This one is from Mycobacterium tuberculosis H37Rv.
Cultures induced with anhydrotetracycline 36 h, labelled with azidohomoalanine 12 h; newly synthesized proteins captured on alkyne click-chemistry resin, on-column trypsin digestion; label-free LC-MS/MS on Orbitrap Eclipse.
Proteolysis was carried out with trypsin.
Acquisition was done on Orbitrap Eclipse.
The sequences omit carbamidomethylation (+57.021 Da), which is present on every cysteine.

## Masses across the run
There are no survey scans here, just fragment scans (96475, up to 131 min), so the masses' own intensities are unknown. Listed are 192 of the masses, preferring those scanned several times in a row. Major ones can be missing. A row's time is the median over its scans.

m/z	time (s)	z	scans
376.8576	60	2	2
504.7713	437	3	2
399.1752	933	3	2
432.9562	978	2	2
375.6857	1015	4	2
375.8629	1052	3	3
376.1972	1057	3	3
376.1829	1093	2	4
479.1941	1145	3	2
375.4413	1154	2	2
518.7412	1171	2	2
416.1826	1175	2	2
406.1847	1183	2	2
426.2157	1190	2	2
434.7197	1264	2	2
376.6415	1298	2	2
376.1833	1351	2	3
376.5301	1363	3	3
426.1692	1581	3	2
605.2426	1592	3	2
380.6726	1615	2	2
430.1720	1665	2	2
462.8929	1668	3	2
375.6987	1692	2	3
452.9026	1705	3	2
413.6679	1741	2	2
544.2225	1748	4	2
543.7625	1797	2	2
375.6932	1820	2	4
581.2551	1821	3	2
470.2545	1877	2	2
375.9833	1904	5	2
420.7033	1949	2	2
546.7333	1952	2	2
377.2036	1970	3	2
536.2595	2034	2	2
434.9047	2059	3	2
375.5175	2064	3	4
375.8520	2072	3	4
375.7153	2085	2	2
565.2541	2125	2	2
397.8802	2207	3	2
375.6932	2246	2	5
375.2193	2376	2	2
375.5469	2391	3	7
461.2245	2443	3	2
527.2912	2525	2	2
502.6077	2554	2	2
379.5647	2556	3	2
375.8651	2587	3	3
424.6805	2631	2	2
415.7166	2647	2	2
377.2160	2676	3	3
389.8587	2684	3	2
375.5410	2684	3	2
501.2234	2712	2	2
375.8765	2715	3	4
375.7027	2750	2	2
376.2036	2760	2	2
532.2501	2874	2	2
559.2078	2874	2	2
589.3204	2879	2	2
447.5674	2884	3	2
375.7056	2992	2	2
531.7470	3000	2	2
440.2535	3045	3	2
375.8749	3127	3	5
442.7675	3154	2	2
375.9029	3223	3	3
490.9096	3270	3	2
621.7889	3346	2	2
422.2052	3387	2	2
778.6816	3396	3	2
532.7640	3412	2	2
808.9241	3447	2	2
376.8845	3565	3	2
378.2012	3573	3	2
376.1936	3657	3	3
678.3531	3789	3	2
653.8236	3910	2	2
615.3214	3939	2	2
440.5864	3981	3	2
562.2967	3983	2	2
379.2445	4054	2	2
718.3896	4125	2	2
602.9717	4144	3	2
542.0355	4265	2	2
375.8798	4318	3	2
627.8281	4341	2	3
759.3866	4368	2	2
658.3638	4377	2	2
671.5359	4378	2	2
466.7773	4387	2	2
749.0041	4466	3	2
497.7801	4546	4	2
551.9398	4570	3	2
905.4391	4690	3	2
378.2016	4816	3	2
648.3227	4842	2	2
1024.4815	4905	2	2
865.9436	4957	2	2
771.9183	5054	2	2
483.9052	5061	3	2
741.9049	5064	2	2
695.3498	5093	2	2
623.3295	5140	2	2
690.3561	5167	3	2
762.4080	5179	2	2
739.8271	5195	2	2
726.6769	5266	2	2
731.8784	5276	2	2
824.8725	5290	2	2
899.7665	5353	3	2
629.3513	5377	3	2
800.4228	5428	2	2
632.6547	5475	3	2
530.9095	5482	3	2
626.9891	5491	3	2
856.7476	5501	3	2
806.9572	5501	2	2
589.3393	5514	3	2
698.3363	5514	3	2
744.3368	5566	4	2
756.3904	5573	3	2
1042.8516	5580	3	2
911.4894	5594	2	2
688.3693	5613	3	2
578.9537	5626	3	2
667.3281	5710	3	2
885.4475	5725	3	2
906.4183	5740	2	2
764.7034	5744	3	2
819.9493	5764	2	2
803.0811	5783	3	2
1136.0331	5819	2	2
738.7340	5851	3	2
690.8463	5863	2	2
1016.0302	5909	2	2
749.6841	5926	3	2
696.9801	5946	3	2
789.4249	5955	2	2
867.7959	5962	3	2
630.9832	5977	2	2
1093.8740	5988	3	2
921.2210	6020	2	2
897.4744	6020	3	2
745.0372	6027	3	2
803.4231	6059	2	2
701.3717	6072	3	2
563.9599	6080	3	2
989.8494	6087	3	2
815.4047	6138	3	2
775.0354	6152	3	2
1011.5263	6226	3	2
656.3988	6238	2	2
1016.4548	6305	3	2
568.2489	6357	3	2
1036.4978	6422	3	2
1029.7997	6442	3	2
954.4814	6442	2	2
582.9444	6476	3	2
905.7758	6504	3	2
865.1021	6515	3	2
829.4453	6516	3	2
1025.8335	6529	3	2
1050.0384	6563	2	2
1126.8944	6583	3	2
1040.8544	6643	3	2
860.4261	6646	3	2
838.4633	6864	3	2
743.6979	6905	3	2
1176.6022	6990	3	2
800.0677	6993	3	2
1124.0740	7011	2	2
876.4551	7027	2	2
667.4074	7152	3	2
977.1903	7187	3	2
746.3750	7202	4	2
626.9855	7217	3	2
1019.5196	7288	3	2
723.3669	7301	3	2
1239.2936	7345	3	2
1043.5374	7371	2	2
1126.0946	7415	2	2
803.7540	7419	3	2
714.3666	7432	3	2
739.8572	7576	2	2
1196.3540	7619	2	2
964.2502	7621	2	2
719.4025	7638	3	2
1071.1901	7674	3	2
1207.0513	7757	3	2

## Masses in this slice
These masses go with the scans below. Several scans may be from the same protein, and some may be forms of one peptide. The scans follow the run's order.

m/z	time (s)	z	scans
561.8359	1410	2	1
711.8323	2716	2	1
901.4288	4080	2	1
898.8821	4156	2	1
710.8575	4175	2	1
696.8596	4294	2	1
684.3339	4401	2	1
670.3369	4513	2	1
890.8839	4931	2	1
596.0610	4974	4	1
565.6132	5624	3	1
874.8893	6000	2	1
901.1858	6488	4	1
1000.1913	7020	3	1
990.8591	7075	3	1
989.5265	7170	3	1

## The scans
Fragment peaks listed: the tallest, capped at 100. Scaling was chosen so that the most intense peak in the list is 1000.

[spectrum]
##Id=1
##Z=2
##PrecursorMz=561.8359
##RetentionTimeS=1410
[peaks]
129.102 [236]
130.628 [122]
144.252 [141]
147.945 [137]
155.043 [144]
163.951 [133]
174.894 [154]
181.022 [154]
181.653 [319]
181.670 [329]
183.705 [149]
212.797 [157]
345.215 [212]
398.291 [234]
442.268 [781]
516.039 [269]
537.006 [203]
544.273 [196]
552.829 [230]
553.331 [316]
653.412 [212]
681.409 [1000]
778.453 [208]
Hits:
1. KLRPGEPPTK (confidence 0.90)
Source protein: DNA-directed RNA polymerase subunit beta (rpoB, P9WGY9)
Peak annotations:
345.215 → y3
442.268 → y4
398.291 → b3
681.409 → b6
778.453 → b7
129.102 → y1-H2O
653.412 → a6
552.829 → parent-H2O++
553.331 → parent-NH3++

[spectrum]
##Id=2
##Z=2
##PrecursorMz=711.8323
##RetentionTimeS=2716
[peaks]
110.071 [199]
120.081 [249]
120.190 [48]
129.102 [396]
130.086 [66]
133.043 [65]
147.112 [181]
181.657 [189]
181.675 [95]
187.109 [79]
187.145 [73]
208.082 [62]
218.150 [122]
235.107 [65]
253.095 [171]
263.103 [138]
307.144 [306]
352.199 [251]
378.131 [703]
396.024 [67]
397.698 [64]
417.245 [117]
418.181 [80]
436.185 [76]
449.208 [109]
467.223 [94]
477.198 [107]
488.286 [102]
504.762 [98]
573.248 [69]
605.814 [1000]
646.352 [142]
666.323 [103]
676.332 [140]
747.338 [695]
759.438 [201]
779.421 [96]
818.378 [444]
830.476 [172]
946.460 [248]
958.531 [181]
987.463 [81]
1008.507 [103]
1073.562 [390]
Hits:
1. FDDVKAPVDECK (confidence 0.99)
Source protein: DNA-directed RNA polymerase subunit beta (rpoB, P9WGY9)
Peak annotations:
147.112 → y1
307.144 → y2
436.185 → y3
747.338 → y6
818.378 → y7
946.460 → y8
263.103 → b2
378.131 → b3
477.198 → b4
676.332 → b6
987.463 → b9
129.102 → y1-H2O
130.086 → y1-NH3
418.181 → y3-H2O
235.107 → a2
120.081 → imm. F
133.043 → imm. C(cam)

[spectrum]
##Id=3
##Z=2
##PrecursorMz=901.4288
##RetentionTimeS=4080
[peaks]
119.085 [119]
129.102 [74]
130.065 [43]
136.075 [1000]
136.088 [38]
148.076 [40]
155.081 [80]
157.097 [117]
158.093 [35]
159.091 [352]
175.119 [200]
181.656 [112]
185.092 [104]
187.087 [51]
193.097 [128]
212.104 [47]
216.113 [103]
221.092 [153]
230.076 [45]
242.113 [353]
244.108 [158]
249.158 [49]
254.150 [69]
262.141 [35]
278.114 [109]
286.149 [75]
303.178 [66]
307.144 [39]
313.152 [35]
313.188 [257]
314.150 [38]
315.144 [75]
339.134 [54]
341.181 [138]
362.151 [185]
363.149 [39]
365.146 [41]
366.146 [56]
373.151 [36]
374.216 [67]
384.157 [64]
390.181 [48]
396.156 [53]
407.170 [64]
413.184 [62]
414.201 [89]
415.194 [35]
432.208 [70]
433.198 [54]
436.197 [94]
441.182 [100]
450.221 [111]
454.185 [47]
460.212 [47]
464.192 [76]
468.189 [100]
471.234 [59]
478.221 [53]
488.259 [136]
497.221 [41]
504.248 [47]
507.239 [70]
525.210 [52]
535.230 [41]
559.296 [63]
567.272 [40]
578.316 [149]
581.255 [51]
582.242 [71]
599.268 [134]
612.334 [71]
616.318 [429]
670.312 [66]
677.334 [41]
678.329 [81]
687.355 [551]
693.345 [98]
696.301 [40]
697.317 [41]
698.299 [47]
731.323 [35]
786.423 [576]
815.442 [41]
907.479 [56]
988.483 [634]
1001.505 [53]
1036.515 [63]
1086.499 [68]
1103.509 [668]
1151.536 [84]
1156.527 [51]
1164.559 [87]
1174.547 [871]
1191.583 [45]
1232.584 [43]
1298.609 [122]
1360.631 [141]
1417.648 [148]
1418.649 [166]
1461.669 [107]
Hits:
1. SPGVYFDETIDKSTDK (confidence 0.99)
Source protein: DNA-directed RNA polymerase subunit beta (rpoB, P9WGY9)
Peak annotations:
262.141 → y2
450.221 → y4
578.316 → y5
693.345 → y6
907.479 → y8
1036.515 → y9
1151.536 → y10
1298.609 → y11
1461.669 → y12
185.092 → b2
242.113 → b3
341.181 → b4
504.248 → b5
129.102 → y1-H2O
432.208 → y4-H2O
433.198 → y4-NH3
567.272 → y10-H2O++
157.097 → a2
313.188 → a4
254.150 → int. PGV
136.075 → imm. Y
Likely interfering peptide: YGYGWADSDVAGANAQR (2+, m/z 900.90): y1 175.119, b2 221.092, y2 303.178, y3 374.216, b3 384.157, y4 488.259, y5 559.296, y6 616.318, y7 687.355, y8 786.423, y10 988.483, y11 1103.509, y12 1174.547, y13 1360.631, y14 1417.648

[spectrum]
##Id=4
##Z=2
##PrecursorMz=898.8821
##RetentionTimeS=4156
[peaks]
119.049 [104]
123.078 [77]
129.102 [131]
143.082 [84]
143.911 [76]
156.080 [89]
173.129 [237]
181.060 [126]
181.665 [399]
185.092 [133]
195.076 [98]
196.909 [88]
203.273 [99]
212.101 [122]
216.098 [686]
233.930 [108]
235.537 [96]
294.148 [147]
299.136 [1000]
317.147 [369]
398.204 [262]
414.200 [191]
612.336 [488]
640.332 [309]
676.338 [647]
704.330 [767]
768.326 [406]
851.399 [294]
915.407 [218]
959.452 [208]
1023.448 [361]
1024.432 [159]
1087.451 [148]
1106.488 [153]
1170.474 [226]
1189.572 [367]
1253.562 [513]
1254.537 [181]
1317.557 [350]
Hits:
1. SQTVFM[Oxidation]GDFPMM[Dioxidation]TEK (confidence 0.25)
2. SQTVFM[Oxidation]GDFPM[Dioxidation]MTEK (confidence 0.15)
3. something unlisted (confidence 0.60)
Source protein: DNA-directed RNA polymerase subunit beta (rpoB, P9WGY9), if the peptide is right
Peak annotations for the first candidate:
768.326 → y6
915.407 → y7
1087.451 → y9
216.098 → b2
317.147 → b3
129.102 → y1-H2O
1317.557 → y11-CH4SO
299.136 → b3-H2O
398.204 → b4-H2O

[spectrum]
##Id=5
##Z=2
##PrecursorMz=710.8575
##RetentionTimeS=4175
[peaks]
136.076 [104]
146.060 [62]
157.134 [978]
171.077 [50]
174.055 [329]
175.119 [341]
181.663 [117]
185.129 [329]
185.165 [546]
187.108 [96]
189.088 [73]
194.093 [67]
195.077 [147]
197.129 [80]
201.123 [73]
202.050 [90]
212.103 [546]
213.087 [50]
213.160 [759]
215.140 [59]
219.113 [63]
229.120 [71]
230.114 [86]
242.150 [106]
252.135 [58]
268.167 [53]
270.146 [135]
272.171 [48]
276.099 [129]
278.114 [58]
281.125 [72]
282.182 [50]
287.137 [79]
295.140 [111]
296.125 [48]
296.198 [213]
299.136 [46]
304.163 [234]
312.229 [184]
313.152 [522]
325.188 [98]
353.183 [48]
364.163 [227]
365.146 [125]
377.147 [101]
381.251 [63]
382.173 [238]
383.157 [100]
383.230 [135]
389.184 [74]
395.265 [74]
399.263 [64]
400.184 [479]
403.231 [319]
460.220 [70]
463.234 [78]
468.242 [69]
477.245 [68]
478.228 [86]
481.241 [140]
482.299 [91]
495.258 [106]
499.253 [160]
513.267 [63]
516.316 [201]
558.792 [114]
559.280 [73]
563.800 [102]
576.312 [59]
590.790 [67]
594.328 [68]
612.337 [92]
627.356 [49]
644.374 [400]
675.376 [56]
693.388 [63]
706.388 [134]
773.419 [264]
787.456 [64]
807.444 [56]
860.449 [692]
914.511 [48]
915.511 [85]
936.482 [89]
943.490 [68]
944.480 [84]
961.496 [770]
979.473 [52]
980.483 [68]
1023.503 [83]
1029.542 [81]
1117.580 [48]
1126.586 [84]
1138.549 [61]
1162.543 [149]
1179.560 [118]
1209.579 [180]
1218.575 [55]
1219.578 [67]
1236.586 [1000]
Hits:
1. ALGW[Dioxidation]TSEQIVER (confidence 0.90)
Source protein: DNA-directed RNA polymerase subunit beta (rpoB, P9WGY9)
Peak annotations:
175.119 → y1
304.163 → y2
403.231 → y3
516.316 → y4
644.374 → y5
773.419 → y6
860.449 → y7
961.496 → y8
1179.560 → y9
1236.586 → y10
185.129 → b2
242.150 → b3
460.220 → b4
287.137 → y2-NH3
943.490 → y8-H2O
1162.543 → y9-NH3
1218.575 → y10-H2O
157.134 → a2
377.147 → int. GW[Dioxidation]T
389.184 → int. LGW[Dioxidation]
1219.578 → y10-H2O M+1

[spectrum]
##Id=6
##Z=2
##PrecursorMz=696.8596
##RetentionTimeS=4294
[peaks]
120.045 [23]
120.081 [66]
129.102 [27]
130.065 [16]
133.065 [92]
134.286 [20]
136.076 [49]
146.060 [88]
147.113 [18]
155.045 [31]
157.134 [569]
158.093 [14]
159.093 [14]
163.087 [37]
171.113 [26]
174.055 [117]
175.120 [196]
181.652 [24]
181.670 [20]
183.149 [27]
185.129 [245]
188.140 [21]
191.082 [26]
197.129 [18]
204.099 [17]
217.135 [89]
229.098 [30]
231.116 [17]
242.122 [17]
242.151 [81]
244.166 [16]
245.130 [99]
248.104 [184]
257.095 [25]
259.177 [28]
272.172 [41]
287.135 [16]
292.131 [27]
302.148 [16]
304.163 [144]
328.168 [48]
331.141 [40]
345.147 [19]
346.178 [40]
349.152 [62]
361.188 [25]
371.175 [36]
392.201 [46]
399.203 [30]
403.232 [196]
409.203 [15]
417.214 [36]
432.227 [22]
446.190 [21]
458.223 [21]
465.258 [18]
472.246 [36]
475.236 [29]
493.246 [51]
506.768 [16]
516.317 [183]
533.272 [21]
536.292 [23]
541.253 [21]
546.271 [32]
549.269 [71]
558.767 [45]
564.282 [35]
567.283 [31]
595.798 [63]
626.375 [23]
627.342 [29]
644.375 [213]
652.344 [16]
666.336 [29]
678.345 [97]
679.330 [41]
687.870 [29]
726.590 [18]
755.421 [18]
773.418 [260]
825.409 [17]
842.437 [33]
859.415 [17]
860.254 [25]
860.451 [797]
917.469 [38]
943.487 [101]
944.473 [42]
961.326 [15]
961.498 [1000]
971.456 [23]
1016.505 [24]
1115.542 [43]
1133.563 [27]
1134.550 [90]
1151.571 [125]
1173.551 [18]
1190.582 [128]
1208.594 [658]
Relative to scan 5, the neutral mass is about 28.00 Da lighter. Recurring here: scan 5's y1, y2, y3, y4, y5, y6, y7 and y8. Moved by the same mass: scan 5's b4 to 432.227, y9 to 1151.571, y10 to 1208.594.
Hits:
1. ALGW[Trp->Kynurenin]TSEQIVER (confidence 0.90)
Source protein: DNA-directed RNA polymerase subunit beta (rpoB, P9WGY9)
Peak annotations:
175.120 → y1
304.163 → y2
403.232 → y3
516.317 → y4
644.375 → y5
773.418 → y6
860.451 → y7
961.498 → y8
1151.571 → y9
1208.594 → y10
185.129 → b2
242.151 → b3
432.227 → b4
533.272 → b5
158.093 → y1-NH3
287.135 → y2-NH3
627.342 → y5-NH3
842.437 → y7-H2O
943.487 → y8-H2O
944.473 → y8-NH3
472.246 → y8-H2O++
1133.563 → y9-H2O
1134.550 → y9-NH3
567.283 → y9-H2O++
1190.582 → y10-H2O
595.798 → y10-H2O++
652.344 → y11-H2O++
157.134 → a2
171.113 → int. LG
248.104 → int. GW[Trp->Kynurenin]
292.131 → int. W[Trp->Kynurenin]T
331.141 → int. GW[Trp->Kynurenin]T-H2O
349.152 → int. GW[Trp->Kynurenin]T
361.188 → int. LGW[Trp->Kynurenin]
446.190 → int. TSEQ
458.223 → int. SEQI
159.093 → imm. W

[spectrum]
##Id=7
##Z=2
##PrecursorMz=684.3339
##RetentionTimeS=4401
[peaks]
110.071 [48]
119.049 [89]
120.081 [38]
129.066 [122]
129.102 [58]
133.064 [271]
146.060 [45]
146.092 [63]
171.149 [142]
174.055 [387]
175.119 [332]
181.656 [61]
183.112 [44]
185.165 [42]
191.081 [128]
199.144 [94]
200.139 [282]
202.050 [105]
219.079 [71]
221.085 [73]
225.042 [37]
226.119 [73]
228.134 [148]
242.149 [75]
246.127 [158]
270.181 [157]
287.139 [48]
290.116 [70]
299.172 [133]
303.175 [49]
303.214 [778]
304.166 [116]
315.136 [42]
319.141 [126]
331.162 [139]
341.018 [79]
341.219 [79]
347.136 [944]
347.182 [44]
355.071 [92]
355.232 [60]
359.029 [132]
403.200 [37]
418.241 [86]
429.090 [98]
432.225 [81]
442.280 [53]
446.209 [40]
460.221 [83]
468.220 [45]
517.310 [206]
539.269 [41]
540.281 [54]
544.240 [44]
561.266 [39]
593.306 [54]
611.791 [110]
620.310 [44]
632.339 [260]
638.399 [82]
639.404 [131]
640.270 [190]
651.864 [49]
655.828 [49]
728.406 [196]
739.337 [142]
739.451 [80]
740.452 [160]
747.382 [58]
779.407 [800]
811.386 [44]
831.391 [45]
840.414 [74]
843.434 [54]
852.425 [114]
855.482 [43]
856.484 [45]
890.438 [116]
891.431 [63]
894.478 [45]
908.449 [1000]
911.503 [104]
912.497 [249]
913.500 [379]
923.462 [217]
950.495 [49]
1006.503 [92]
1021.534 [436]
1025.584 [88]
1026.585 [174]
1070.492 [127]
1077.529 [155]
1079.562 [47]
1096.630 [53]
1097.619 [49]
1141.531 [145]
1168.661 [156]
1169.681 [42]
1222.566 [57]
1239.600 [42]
Hits:
1. GAW[Dioxidation]LEFDVDKR (confidence 0.90)
Source protein: DNA-directed RNA polymerase subunit beta (rpoB, P9WGY9)
Peak annotations:
175.119 → y1
303.214 → y2
418.241 → y3
517.310 → y4
632.339 → y5
779.407 → y6
908.449 → y7
1021.534 → y8
1239.600 → y9
620.310 → y9++
655.828 → y10++
129.066 → b2
347.136 → b3
460.221 → b4
890.438 → y7-H2O
891.431 → y7-NH3
446.209 → y7-NH3++
1222.566 → y9-NH3
611.791 → y9-NH3++
319.141 → a3
432.225 → a4
290.116 → int. AW[Dioxidation]
403.200 → int. AW[Dioxidation]L
120.081 → imm. F

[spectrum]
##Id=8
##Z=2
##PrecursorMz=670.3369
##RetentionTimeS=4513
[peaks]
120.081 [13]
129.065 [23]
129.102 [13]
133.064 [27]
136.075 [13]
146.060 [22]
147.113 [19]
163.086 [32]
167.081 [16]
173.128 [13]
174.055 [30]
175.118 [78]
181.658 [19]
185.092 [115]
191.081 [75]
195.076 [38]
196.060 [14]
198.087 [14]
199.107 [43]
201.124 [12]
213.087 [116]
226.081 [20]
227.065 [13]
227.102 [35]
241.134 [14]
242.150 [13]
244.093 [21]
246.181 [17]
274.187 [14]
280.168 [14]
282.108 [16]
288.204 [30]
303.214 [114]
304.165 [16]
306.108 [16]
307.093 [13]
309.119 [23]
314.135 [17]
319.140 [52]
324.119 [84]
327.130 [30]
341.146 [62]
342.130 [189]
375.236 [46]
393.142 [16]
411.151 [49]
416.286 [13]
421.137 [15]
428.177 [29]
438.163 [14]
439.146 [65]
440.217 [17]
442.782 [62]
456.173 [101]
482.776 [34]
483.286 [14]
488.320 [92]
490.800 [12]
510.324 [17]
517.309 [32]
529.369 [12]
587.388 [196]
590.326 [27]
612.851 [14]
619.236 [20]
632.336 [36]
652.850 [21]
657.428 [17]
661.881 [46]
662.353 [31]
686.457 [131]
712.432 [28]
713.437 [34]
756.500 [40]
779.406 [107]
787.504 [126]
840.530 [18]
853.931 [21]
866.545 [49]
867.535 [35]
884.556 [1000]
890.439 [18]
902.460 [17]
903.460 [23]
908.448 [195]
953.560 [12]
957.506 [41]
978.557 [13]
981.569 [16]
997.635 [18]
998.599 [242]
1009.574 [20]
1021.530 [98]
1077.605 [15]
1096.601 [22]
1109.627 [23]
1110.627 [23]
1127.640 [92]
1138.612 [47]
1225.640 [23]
Hits:
1. GAW[Trp->Kynurenin]LEFDVDKR (confidence 0.40)
2. something unlisted (confidence 0.60)
Source protein: DNA-directed RNA polymerase subunit beta (rpoB, P9WGY9), if the peptide is right
Peak annotations:
175.118 → y1
303.214 → y2
517.309 → y4
632.336 → y5
779.406 → y6
908.448 → y7
1021.530 → y8
129.065 → b2
319.140 → b3
890.439 → y7-H2O
120.081 → imm. F

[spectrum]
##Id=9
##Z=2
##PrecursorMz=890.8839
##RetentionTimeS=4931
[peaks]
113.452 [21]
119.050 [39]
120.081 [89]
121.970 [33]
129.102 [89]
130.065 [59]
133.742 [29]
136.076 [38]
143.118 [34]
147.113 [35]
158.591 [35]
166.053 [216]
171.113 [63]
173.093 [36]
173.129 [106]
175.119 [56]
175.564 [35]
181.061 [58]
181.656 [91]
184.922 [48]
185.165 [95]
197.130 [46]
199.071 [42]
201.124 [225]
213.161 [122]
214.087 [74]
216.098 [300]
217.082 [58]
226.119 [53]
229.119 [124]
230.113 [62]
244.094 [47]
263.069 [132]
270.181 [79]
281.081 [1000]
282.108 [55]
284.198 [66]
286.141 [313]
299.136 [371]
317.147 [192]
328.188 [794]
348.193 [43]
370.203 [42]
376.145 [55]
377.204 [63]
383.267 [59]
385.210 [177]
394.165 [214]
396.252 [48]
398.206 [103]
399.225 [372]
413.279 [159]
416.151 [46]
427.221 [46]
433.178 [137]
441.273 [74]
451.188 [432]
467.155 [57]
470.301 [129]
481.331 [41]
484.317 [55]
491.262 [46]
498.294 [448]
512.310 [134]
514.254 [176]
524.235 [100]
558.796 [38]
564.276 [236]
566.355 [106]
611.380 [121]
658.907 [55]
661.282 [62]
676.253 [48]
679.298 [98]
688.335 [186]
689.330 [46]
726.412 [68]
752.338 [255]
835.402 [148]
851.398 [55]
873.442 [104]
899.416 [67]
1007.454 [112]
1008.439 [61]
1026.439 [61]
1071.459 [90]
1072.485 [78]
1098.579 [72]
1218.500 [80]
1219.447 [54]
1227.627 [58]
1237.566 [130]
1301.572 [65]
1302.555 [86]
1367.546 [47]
Hits:
1. SQTVFM[Oxidation]GDFPMM[Oxidation]TEK (confidence 0.90)
2. SQTVFM[Oxidation]GDFPM[Oxidation]MTEK (confidence 0.05)
Source protein: DNA-directed RNA polymerase subunit beta (rpoB, P9WGY9)
Peak annotations for the first candidate:
147.113 → y1
377.204 → y3
524.235 → y4
752.338 → y6
899.416 → y7
1071.459 → y9
1218.500 → y10
216.098 → b2
317.147 → b3
129.102 → y1-H2O
688.335 → y6-CH4SO
835.402 → y7-CH4SO
1007.454 → y9-CH4SO
199.071 → b2-NH3
299.136 → b3-H2O
398.206 → b4-H2O
120.081 → imm. F

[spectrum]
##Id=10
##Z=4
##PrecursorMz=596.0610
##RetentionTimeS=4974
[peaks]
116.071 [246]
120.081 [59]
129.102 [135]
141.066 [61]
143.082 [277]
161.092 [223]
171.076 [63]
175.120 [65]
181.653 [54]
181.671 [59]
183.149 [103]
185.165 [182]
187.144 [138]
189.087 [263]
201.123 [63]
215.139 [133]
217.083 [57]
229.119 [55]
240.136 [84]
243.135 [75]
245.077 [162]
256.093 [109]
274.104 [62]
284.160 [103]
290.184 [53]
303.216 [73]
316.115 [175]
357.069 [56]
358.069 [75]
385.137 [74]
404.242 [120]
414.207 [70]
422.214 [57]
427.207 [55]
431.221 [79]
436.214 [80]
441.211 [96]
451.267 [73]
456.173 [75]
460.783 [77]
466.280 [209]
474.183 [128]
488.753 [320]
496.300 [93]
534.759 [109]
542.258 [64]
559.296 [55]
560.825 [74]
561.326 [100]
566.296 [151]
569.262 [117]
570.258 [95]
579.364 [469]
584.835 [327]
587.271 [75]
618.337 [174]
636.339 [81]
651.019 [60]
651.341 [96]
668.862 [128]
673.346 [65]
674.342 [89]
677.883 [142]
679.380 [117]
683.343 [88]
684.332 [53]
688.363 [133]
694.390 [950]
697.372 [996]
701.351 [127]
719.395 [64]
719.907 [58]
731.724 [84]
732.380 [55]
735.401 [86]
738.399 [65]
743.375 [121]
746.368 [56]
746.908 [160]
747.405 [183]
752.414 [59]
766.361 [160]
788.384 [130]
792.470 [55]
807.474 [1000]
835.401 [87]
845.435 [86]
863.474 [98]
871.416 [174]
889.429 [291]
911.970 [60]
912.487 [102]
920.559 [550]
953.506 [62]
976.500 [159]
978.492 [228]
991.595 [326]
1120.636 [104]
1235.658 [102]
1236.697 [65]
Hits:
1. STLEKDNTVGTDEALLDIYRK (confidence 0.99)
Source protein: DNA-directed RNA polymerase subunit beta (rpoB, P9WGY9)
Peak annotations:
303.216 → y2
466.280 → y3
579.364 → y4
290.184 → y4++
694.390 → y5
807.474 → y6
404.242 → y6++
920.559 → y7
460.783 → y7++
991.595 → y8
496.300 → y8++
1120.636 → y9
560.825 → y9++
1235.658 → y10
618.337 → y10++
668.862 → y11++
697.372 → y12++
746.908 → y13++
911.970 → y16++
651.019 → y17+++
731.724 → y19+++
189.087 → b2
431.221 → b4
674.342 → b6
788.384 → b7
889.429 → b8
129.102 → y1-H2O
688.363 → y12-H2O++
738.399 → y13-NH3++
845.435 → y15-H2O++
171.076 → b2-H2O
284.160 → b3-H2O
871.416 → b8-H2O
436.214 → b8-H2O++
161.092 → a2
187.144 → int. TL-CO
201.123 → int. TV
215.139 → int. TL
217.083 → int. TD
229.119 → int. LD
243.135 → int. LE
245.077 → int. DE
256.093 → int. GTD-H2O
274.104 → int. GTD
316.115 → int. DEA
561.326 → y9++ M+1
747.405 → y13++ M+1

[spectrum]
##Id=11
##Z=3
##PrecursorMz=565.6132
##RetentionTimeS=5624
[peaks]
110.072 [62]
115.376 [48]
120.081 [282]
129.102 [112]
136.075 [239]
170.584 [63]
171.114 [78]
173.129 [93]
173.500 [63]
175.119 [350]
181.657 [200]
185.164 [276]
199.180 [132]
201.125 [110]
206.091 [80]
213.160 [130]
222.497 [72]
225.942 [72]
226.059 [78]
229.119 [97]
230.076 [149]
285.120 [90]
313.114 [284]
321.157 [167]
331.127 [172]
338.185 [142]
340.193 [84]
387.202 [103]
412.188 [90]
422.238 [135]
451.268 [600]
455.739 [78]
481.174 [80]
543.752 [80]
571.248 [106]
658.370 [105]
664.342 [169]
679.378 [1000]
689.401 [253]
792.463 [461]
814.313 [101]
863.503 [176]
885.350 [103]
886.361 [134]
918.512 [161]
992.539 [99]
Hits:
1. DNTVGTDEALLDIYR (confidence 0.99)
Source protein: DNA-directed RNA polymerase subunit beta (rpoB, P9WGY9)
Peak annotations:
175.119 → y1
338.185 → y2
451.268 → y3
679.378 → y5
340.193 → y5++
792.463 → y6
863.503 → y7
992.539 → y8
230.076 → b2
331.127 → b3
321.157 → y2-NH3
313.114 → b3-H2O
412.188 → b4-H2O
814.313 → b8-H2O
885.350 → b9-H2O
173.129 → int. TV-CO
201.125 → int. TV
229.119 → int. LD
136.075 → imm. Y

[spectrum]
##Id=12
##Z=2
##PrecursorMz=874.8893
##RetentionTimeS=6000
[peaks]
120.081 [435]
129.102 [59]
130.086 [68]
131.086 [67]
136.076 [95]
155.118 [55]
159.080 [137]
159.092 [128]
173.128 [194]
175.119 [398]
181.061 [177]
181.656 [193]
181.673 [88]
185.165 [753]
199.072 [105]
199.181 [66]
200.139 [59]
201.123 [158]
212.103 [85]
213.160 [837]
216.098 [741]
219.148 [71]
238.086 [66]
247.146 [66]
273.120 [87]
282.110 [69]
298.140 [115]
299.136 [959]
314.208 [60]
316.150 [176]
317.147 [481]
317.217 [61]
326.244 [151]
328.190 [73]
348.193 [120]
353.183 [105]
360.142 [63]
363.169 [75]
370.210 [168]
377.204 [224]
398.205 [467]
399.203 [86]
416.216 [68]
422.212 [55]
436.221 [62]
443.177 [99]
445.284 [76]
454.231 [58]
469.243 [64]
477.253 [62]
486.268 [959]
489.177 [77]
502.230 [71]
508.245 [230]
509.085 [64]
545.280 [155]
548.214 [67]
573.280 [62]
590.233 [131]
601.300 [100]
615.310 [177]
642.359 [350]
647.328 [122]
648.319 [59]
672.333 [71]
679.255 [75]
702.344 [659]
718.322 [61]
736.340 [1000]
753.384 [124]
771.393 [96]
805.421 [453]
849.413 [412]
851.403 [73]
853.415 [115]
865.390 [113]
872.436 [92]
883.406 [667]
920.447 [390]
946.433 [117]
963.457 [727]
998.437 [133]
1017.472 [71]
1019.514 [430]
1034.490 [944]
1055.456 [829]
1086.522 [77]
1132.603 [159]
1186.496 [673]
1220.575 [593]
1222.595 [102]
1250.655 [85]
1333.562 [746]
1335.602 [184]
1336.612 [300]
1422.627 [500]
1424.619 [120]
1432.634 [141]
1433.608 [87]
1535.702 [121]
Relative to scan 9, this peptide measures about 31.99 Da lighter. Shared peaks include scan 9's b2, b3 and y3. Moved by the same mass: scan 9's y10 to 1186.496.
Hits:
1. SQTVFMGDFPMMTEK (confidence 0.99)
Source protein: DNA-directed RNA polymerase subunit beta (rpoB, P9WGY9)
Peak annotations:
377.204 → y3
508.245 → y4
736.340 → y6
883.406 → y7
998.437 → y8
1055.456 → y9
1186.496 → y10
1333.562 → y11
1432.634 → y12
216.098 → b2
317.147 → b3
416.216 → b4
129.102 → y1-H2O
130.086 → y1-NH3
718.322 → y6-H2O
865.390 → y7-H2O
199.072 → b2-NH3
299.136 → b3-H2O
398.205 → b4-H2O
545.280 → b5-H2O
348.193 → int. TVF
360.142 → int. PMM
590.233 → int. PMMTE
120.081 → imm. F
Likely interfering peptide: VLLSDWANFSEPVDR (2+, m/z 874.44): y1 175.119, b2 213.160, b3 326.244, y4 486.268, y5 615.310, y6 702.344, y7 849.413, y8 963.457, y9 1034.490, y10 1220.575, y11 1335.602, y12 1422.627

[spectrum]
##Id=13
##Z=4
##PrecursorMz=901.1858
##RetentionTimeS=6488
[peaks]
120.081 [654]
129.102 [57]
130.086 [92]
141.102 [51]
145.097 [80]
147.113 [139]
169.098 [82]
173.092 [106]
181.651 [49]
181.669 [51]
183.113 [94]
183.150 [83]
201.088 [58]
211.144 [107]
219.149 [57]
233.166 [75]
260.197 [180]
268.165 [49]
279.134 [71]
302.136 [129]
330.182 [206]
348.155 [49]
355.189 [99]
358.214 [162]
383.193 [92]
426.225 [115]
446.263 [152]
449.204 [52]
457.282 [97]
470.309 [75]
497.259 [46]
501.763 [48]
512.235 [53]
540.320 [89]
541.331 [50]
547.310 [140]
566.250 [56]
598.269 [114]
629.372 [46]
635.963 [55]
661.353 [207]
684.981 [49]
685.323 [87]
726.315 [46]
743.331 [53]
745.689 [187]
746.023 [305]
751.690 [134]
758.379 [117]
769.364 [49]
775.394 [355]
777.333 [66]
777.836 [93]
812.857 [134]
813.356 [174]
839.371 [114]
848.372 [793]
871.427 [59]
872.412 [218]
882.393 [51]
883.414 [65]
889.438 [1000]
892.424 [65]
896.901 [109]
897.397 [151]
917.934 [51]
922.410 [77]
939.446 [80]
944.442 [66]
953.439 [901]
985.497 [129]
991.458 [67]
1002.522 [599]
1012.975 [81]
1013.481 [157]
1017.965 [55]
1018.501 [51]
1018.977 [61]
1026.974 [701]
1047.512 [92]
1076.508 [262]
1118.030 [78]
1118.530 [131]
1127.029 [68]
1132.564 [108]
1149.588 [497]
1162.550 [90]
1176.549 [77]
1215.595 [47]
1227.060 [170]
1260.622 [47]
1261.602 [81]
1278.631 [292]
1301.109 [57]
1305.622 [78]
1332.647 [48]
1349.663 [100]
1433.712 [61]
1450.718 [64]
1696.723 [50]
Hits:
1. APVDECKDKDMTYAAPLFVTAEFINNNTGEIK (confidence 0.99)
Source protein: DNA-directed RNA polymerase subunit beta (rpoB, P9WGY9)
Peak annotations:
147.113 → y1
260.197 → y2
446.263 → y4
547.310 → y5
661.353 → y6
775.394 → y7
889.438 → y8
1002.522 → y9
501.763 → y9++
1149.588 → y10
1278.631 → y11
1349.663 → y12
1450.718 → y13
169.098 → b2
268.165 → b3
383.193 → b4
512.235 → b5
777.333 → b13++
812.857 → b14++
848.372 → b15++
896.901 → b16++
598.269 → b16+++
953.439 → b17++
635.963 → b17+++
1026.974 → b18++
684.981 → b18+++
1076.508 → b19++
1127.029 → b20++
751.690 → b20+++
1162.550 → b21++
129.102 → y1-H2O
130.086 → y1-NH3
871.427 → y8-H2O
872.412 → y8-NH3
985.497 → y9-NH3
1132.564 → y10-NH3
1260.622 → y11-H2O
1261.602 → y11-NH3
1332.647 → y12-NH3
839.371 → b15-H2O++
944.442 → b17-H2O++
1017.965 → b18-H2O++
1118.030 → b20-H2O++
141.102 → a2
145.097 → int. TA-CO
173.092 → int. TA
183.150 → int. PL-CO
201.088 → int. AE
211.144 → int. PL
302.136 → int. TAE
348.155 → int. AEF
358.214 → int. PLF
449.204 → int. TAEF
457.282 → int. PLFV
120.081 → imm. F
777.836 → b13++ M+1
813.356 → b14++ M+1
897.397 → b16++ M+1
1118.530 → b20-H2O++ M+1

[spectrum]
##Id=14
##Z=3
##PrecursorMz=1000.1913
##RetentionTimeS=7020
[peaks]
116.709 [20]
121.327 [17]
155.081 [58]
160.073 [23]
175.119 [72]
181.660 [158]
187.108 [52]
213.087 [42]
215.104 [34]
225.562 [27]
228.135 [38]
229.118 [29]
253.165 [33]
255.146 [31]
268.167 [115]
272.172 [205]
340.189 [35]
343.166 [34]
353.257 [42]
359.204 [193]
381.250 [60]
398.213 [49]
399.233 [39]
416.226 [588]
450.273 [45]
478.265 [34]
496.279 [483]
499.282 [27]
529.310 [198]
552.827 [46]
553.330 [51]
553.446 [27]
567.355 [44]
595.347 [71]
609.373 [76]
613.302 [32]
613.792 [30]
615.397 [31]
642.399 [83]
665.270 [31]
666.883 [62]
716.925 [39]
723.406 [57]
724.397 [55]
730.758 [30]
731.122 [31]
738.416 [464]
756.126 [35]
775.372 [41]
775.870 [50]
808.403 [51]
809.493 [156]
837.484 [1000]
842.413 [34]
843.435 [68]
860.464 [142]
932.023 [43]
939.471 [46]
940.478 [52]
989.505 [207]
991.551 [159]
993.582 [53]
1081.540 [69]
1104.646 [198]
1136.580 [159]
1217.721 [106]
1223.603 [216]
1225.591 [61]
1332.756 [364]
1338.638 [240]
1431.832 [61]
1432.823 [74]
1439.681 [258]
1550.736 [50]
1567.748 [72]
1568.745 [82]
Hits:
1. LREPLEVPGLLDVQTDSFEW[Dioxidation]LIGSPR (confidence 0.90)
Source protein: DNA-directed RNA polymerase subunit beta (rpoB, P9WGY9)
Peak annotations:
175.119 → y1
272.172 → y2
359.204 → y3
416.226 → y4
529.310 → y5
642.399 → y6
860.464 → y7
989.505 → y8
1136.580 → y9
1223.603 → y10
1338.638 → y11
1439.681 → y12
1567.748 → y13
1081.540 → y19++
399.233 → b3
609.373 → b5
738.416 → b6
837.484 → b7
991.551 → b9
1104.646 → b10
552.827 → b10++
1217.721 → b11
1332.756 → b12
666.883 → b12++
1431.832 → b13
255.146 → y2-NH3
398.213 → y4-H2O
843.435 → y7-NH3
775.372 → y13-H2O++
775.870 → y13-NH3++
253.165 → b2-NH3
809.493 → a7
155.081 → int. PG
187.108 → int. DV-CO
215.104 → int. DV
228.135 → int. VQ
229.118 → int. EV
268.167 → int. PGL
340.189 → int. EPL
381.250 → int. PGLL
496.279 → int. PGLLD
595.347 → int. PGLLDV
553.330 → b10++ M+1
1568.745 → y13 M+1

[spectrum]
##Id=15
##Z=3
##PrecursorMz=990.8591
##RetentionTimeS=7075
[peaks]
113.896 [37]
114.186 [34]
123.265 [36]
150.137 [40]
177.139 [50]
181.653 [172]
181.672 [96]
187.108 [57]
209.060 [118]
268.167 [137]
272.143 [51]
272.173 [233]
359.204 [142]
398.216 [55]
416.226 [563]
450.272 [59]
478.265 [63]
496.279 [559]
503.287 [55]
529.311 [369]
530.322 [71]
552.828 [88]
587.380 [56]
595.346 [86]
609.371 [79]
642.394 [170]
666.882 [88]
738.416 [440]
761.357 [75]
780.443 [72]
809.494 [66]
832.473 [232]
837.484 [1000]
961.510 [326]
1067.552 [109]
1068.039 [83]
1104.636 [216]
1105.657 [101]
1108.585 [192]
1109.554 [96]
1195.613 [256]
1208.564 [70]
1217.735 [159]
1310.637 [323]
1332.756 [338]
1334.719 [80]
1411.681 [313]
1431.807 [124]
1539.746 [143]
Relative to scan 14, the neutral mass is about 28.00 Da lighter. The peaks in common include scan 14's b12, b12++, b13, y2, y3, y4, y5 and y6. Shifted by that mass: scan 14's y7 to 832.473, y8 to 961.510, y9 to 1108.585, y10 to 1195.613, y11 to 1310.637.
Hits:
1. LREPLEVPGLLDVQTDSFEW[Trp->Kynurenin]LIGSPR (confidence 0.90)
Source protein: DNA-directed RNA polymerase subunit beta (rpoB, P9WGY9)
Peak annotations:
272.173 → y2
359.204 → y3
416.226 → y4
529.311 → y5
642.394 → y6
832.473 → y7
961.510 → y8
1108.585 → y9
1195.613 → y10
1310.637 → y11
1411.681 → y12
1539.746 → y13
1067.552 → y19++
609.371 → b5
738.416 → b6
837.484 → b7
1104.636 → b10
552.828 → b10++
1217.735 → b11
1332.756 → b12
666.882 → b12++
1431.807 → b13
780.443 → b14++
398.216 → y4-H2O
809.494 → a7
268.167 → int. PGL
496.279 → int. PGLLD
595.346 → int. PGLLDV

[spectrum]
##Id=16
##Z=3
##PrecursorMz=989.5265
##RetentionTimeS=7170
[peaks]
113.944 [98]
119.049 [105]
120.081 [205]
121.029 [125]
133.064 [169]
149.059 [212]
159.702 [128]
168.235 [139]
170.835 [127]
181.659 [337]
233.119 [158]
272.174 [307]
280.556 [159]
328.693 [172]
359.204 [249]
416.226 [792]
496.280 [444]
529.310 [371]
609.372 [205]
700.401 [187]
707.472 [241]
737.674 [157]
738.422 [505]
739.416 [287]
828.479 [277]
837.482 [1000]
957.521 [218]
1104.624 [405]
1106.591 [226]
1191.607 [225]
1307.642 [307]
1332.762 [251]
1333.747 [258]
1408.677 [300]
Against scan 15, the neutral mass is about 4.00 Da lighter. The peaks in common include that scan's b6, b7, b10, b12, y2, y3, y4 and y5. Shifted by that mass: that scan's y7 to 828.479, y8 to 957.521, y10 to 1191.607.
Hits:
1. LREPLEVPGLLDVQTDSFEWLIGSPR (confidence 0.99)
Source protein: DNA-directed RNA polymerase subunit beta (rpoB, P9WGY9)
Peak annotations:
272.174 → y2
359.204 → y3
416.226 → y4
529.310 → y5
828.479 → y7
957.521 → y8
1191.607 → y10
496.280 → b4
609.372 → b5
738.422 → b6
837.482 → b7
1104.624 → b10
1332.762 → b12
120.081 → imm. F

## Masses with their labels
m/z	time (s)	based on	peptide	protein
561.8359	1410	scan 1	KLRPGEPPTK	rpoB
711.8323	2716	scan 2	FDDVKAPVDECK	rpoB
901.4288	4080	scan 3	SPGVYFDETIDKSTDK	rpoB
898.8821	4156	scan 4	SQTVFM[Oxidation]GDFPMM[Dioxidation]TEK (only a guess)	rpoB, if the peptide is right
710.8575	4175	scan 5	ALGW[Dioxidation]TSEQIVER	rpoB
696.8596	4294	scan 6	ALGW[Trp->Kynurenin]TSEQIVER	rpoB
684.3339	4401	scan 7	GAW[Dioxidation]LEFDVDKR	rpoB
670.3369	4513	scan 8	GAW[Trp->Kynurenin]LEFDVDKR (only a guess)	rpoB, if the peptide is right
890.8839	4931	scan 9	SQTVFM[Oxidation]GDFPMM[Oxidation]TEK (site uncertain)	rpoB
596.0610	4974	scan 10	STLEKDNTVGTDEALLDIYRK	rpoB
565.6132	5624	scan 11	DNTVGTDEALLDIYR	rpoB
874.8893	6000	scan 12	SQTVFMGDFPMMTEK	rpoB
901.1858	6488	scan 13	APVDECKDKDMTYAAPLFVTAEFINNNTGEIK	rpoB
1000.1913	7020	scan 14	LREPLEVPGLLDVQTDSFEW[Dioxidation]LIGSPR	rpoB
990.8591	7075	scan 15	LREPLEVPGLLDVQTDSFEW[Trp->Kynurenin]LIGSPR	rpoB
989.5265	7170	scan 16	LREPLEVPGLLDVQTDSFEWLIGSPR	rpoB

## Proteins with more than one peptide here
- Scans 1, 2, 3, 5, 6, 7, 9, 10, 11, 12, 13, 14, 15 and 16: 10 peptides of DNA-directed RNA polymerase subunit beta (rpoB, P9WGY9). These scans cover residues 44-69, 112-163, 182-197, 209-219, 240-251 and 260-289 of its 1178 residues. Scans 4 and 8 may belong here too.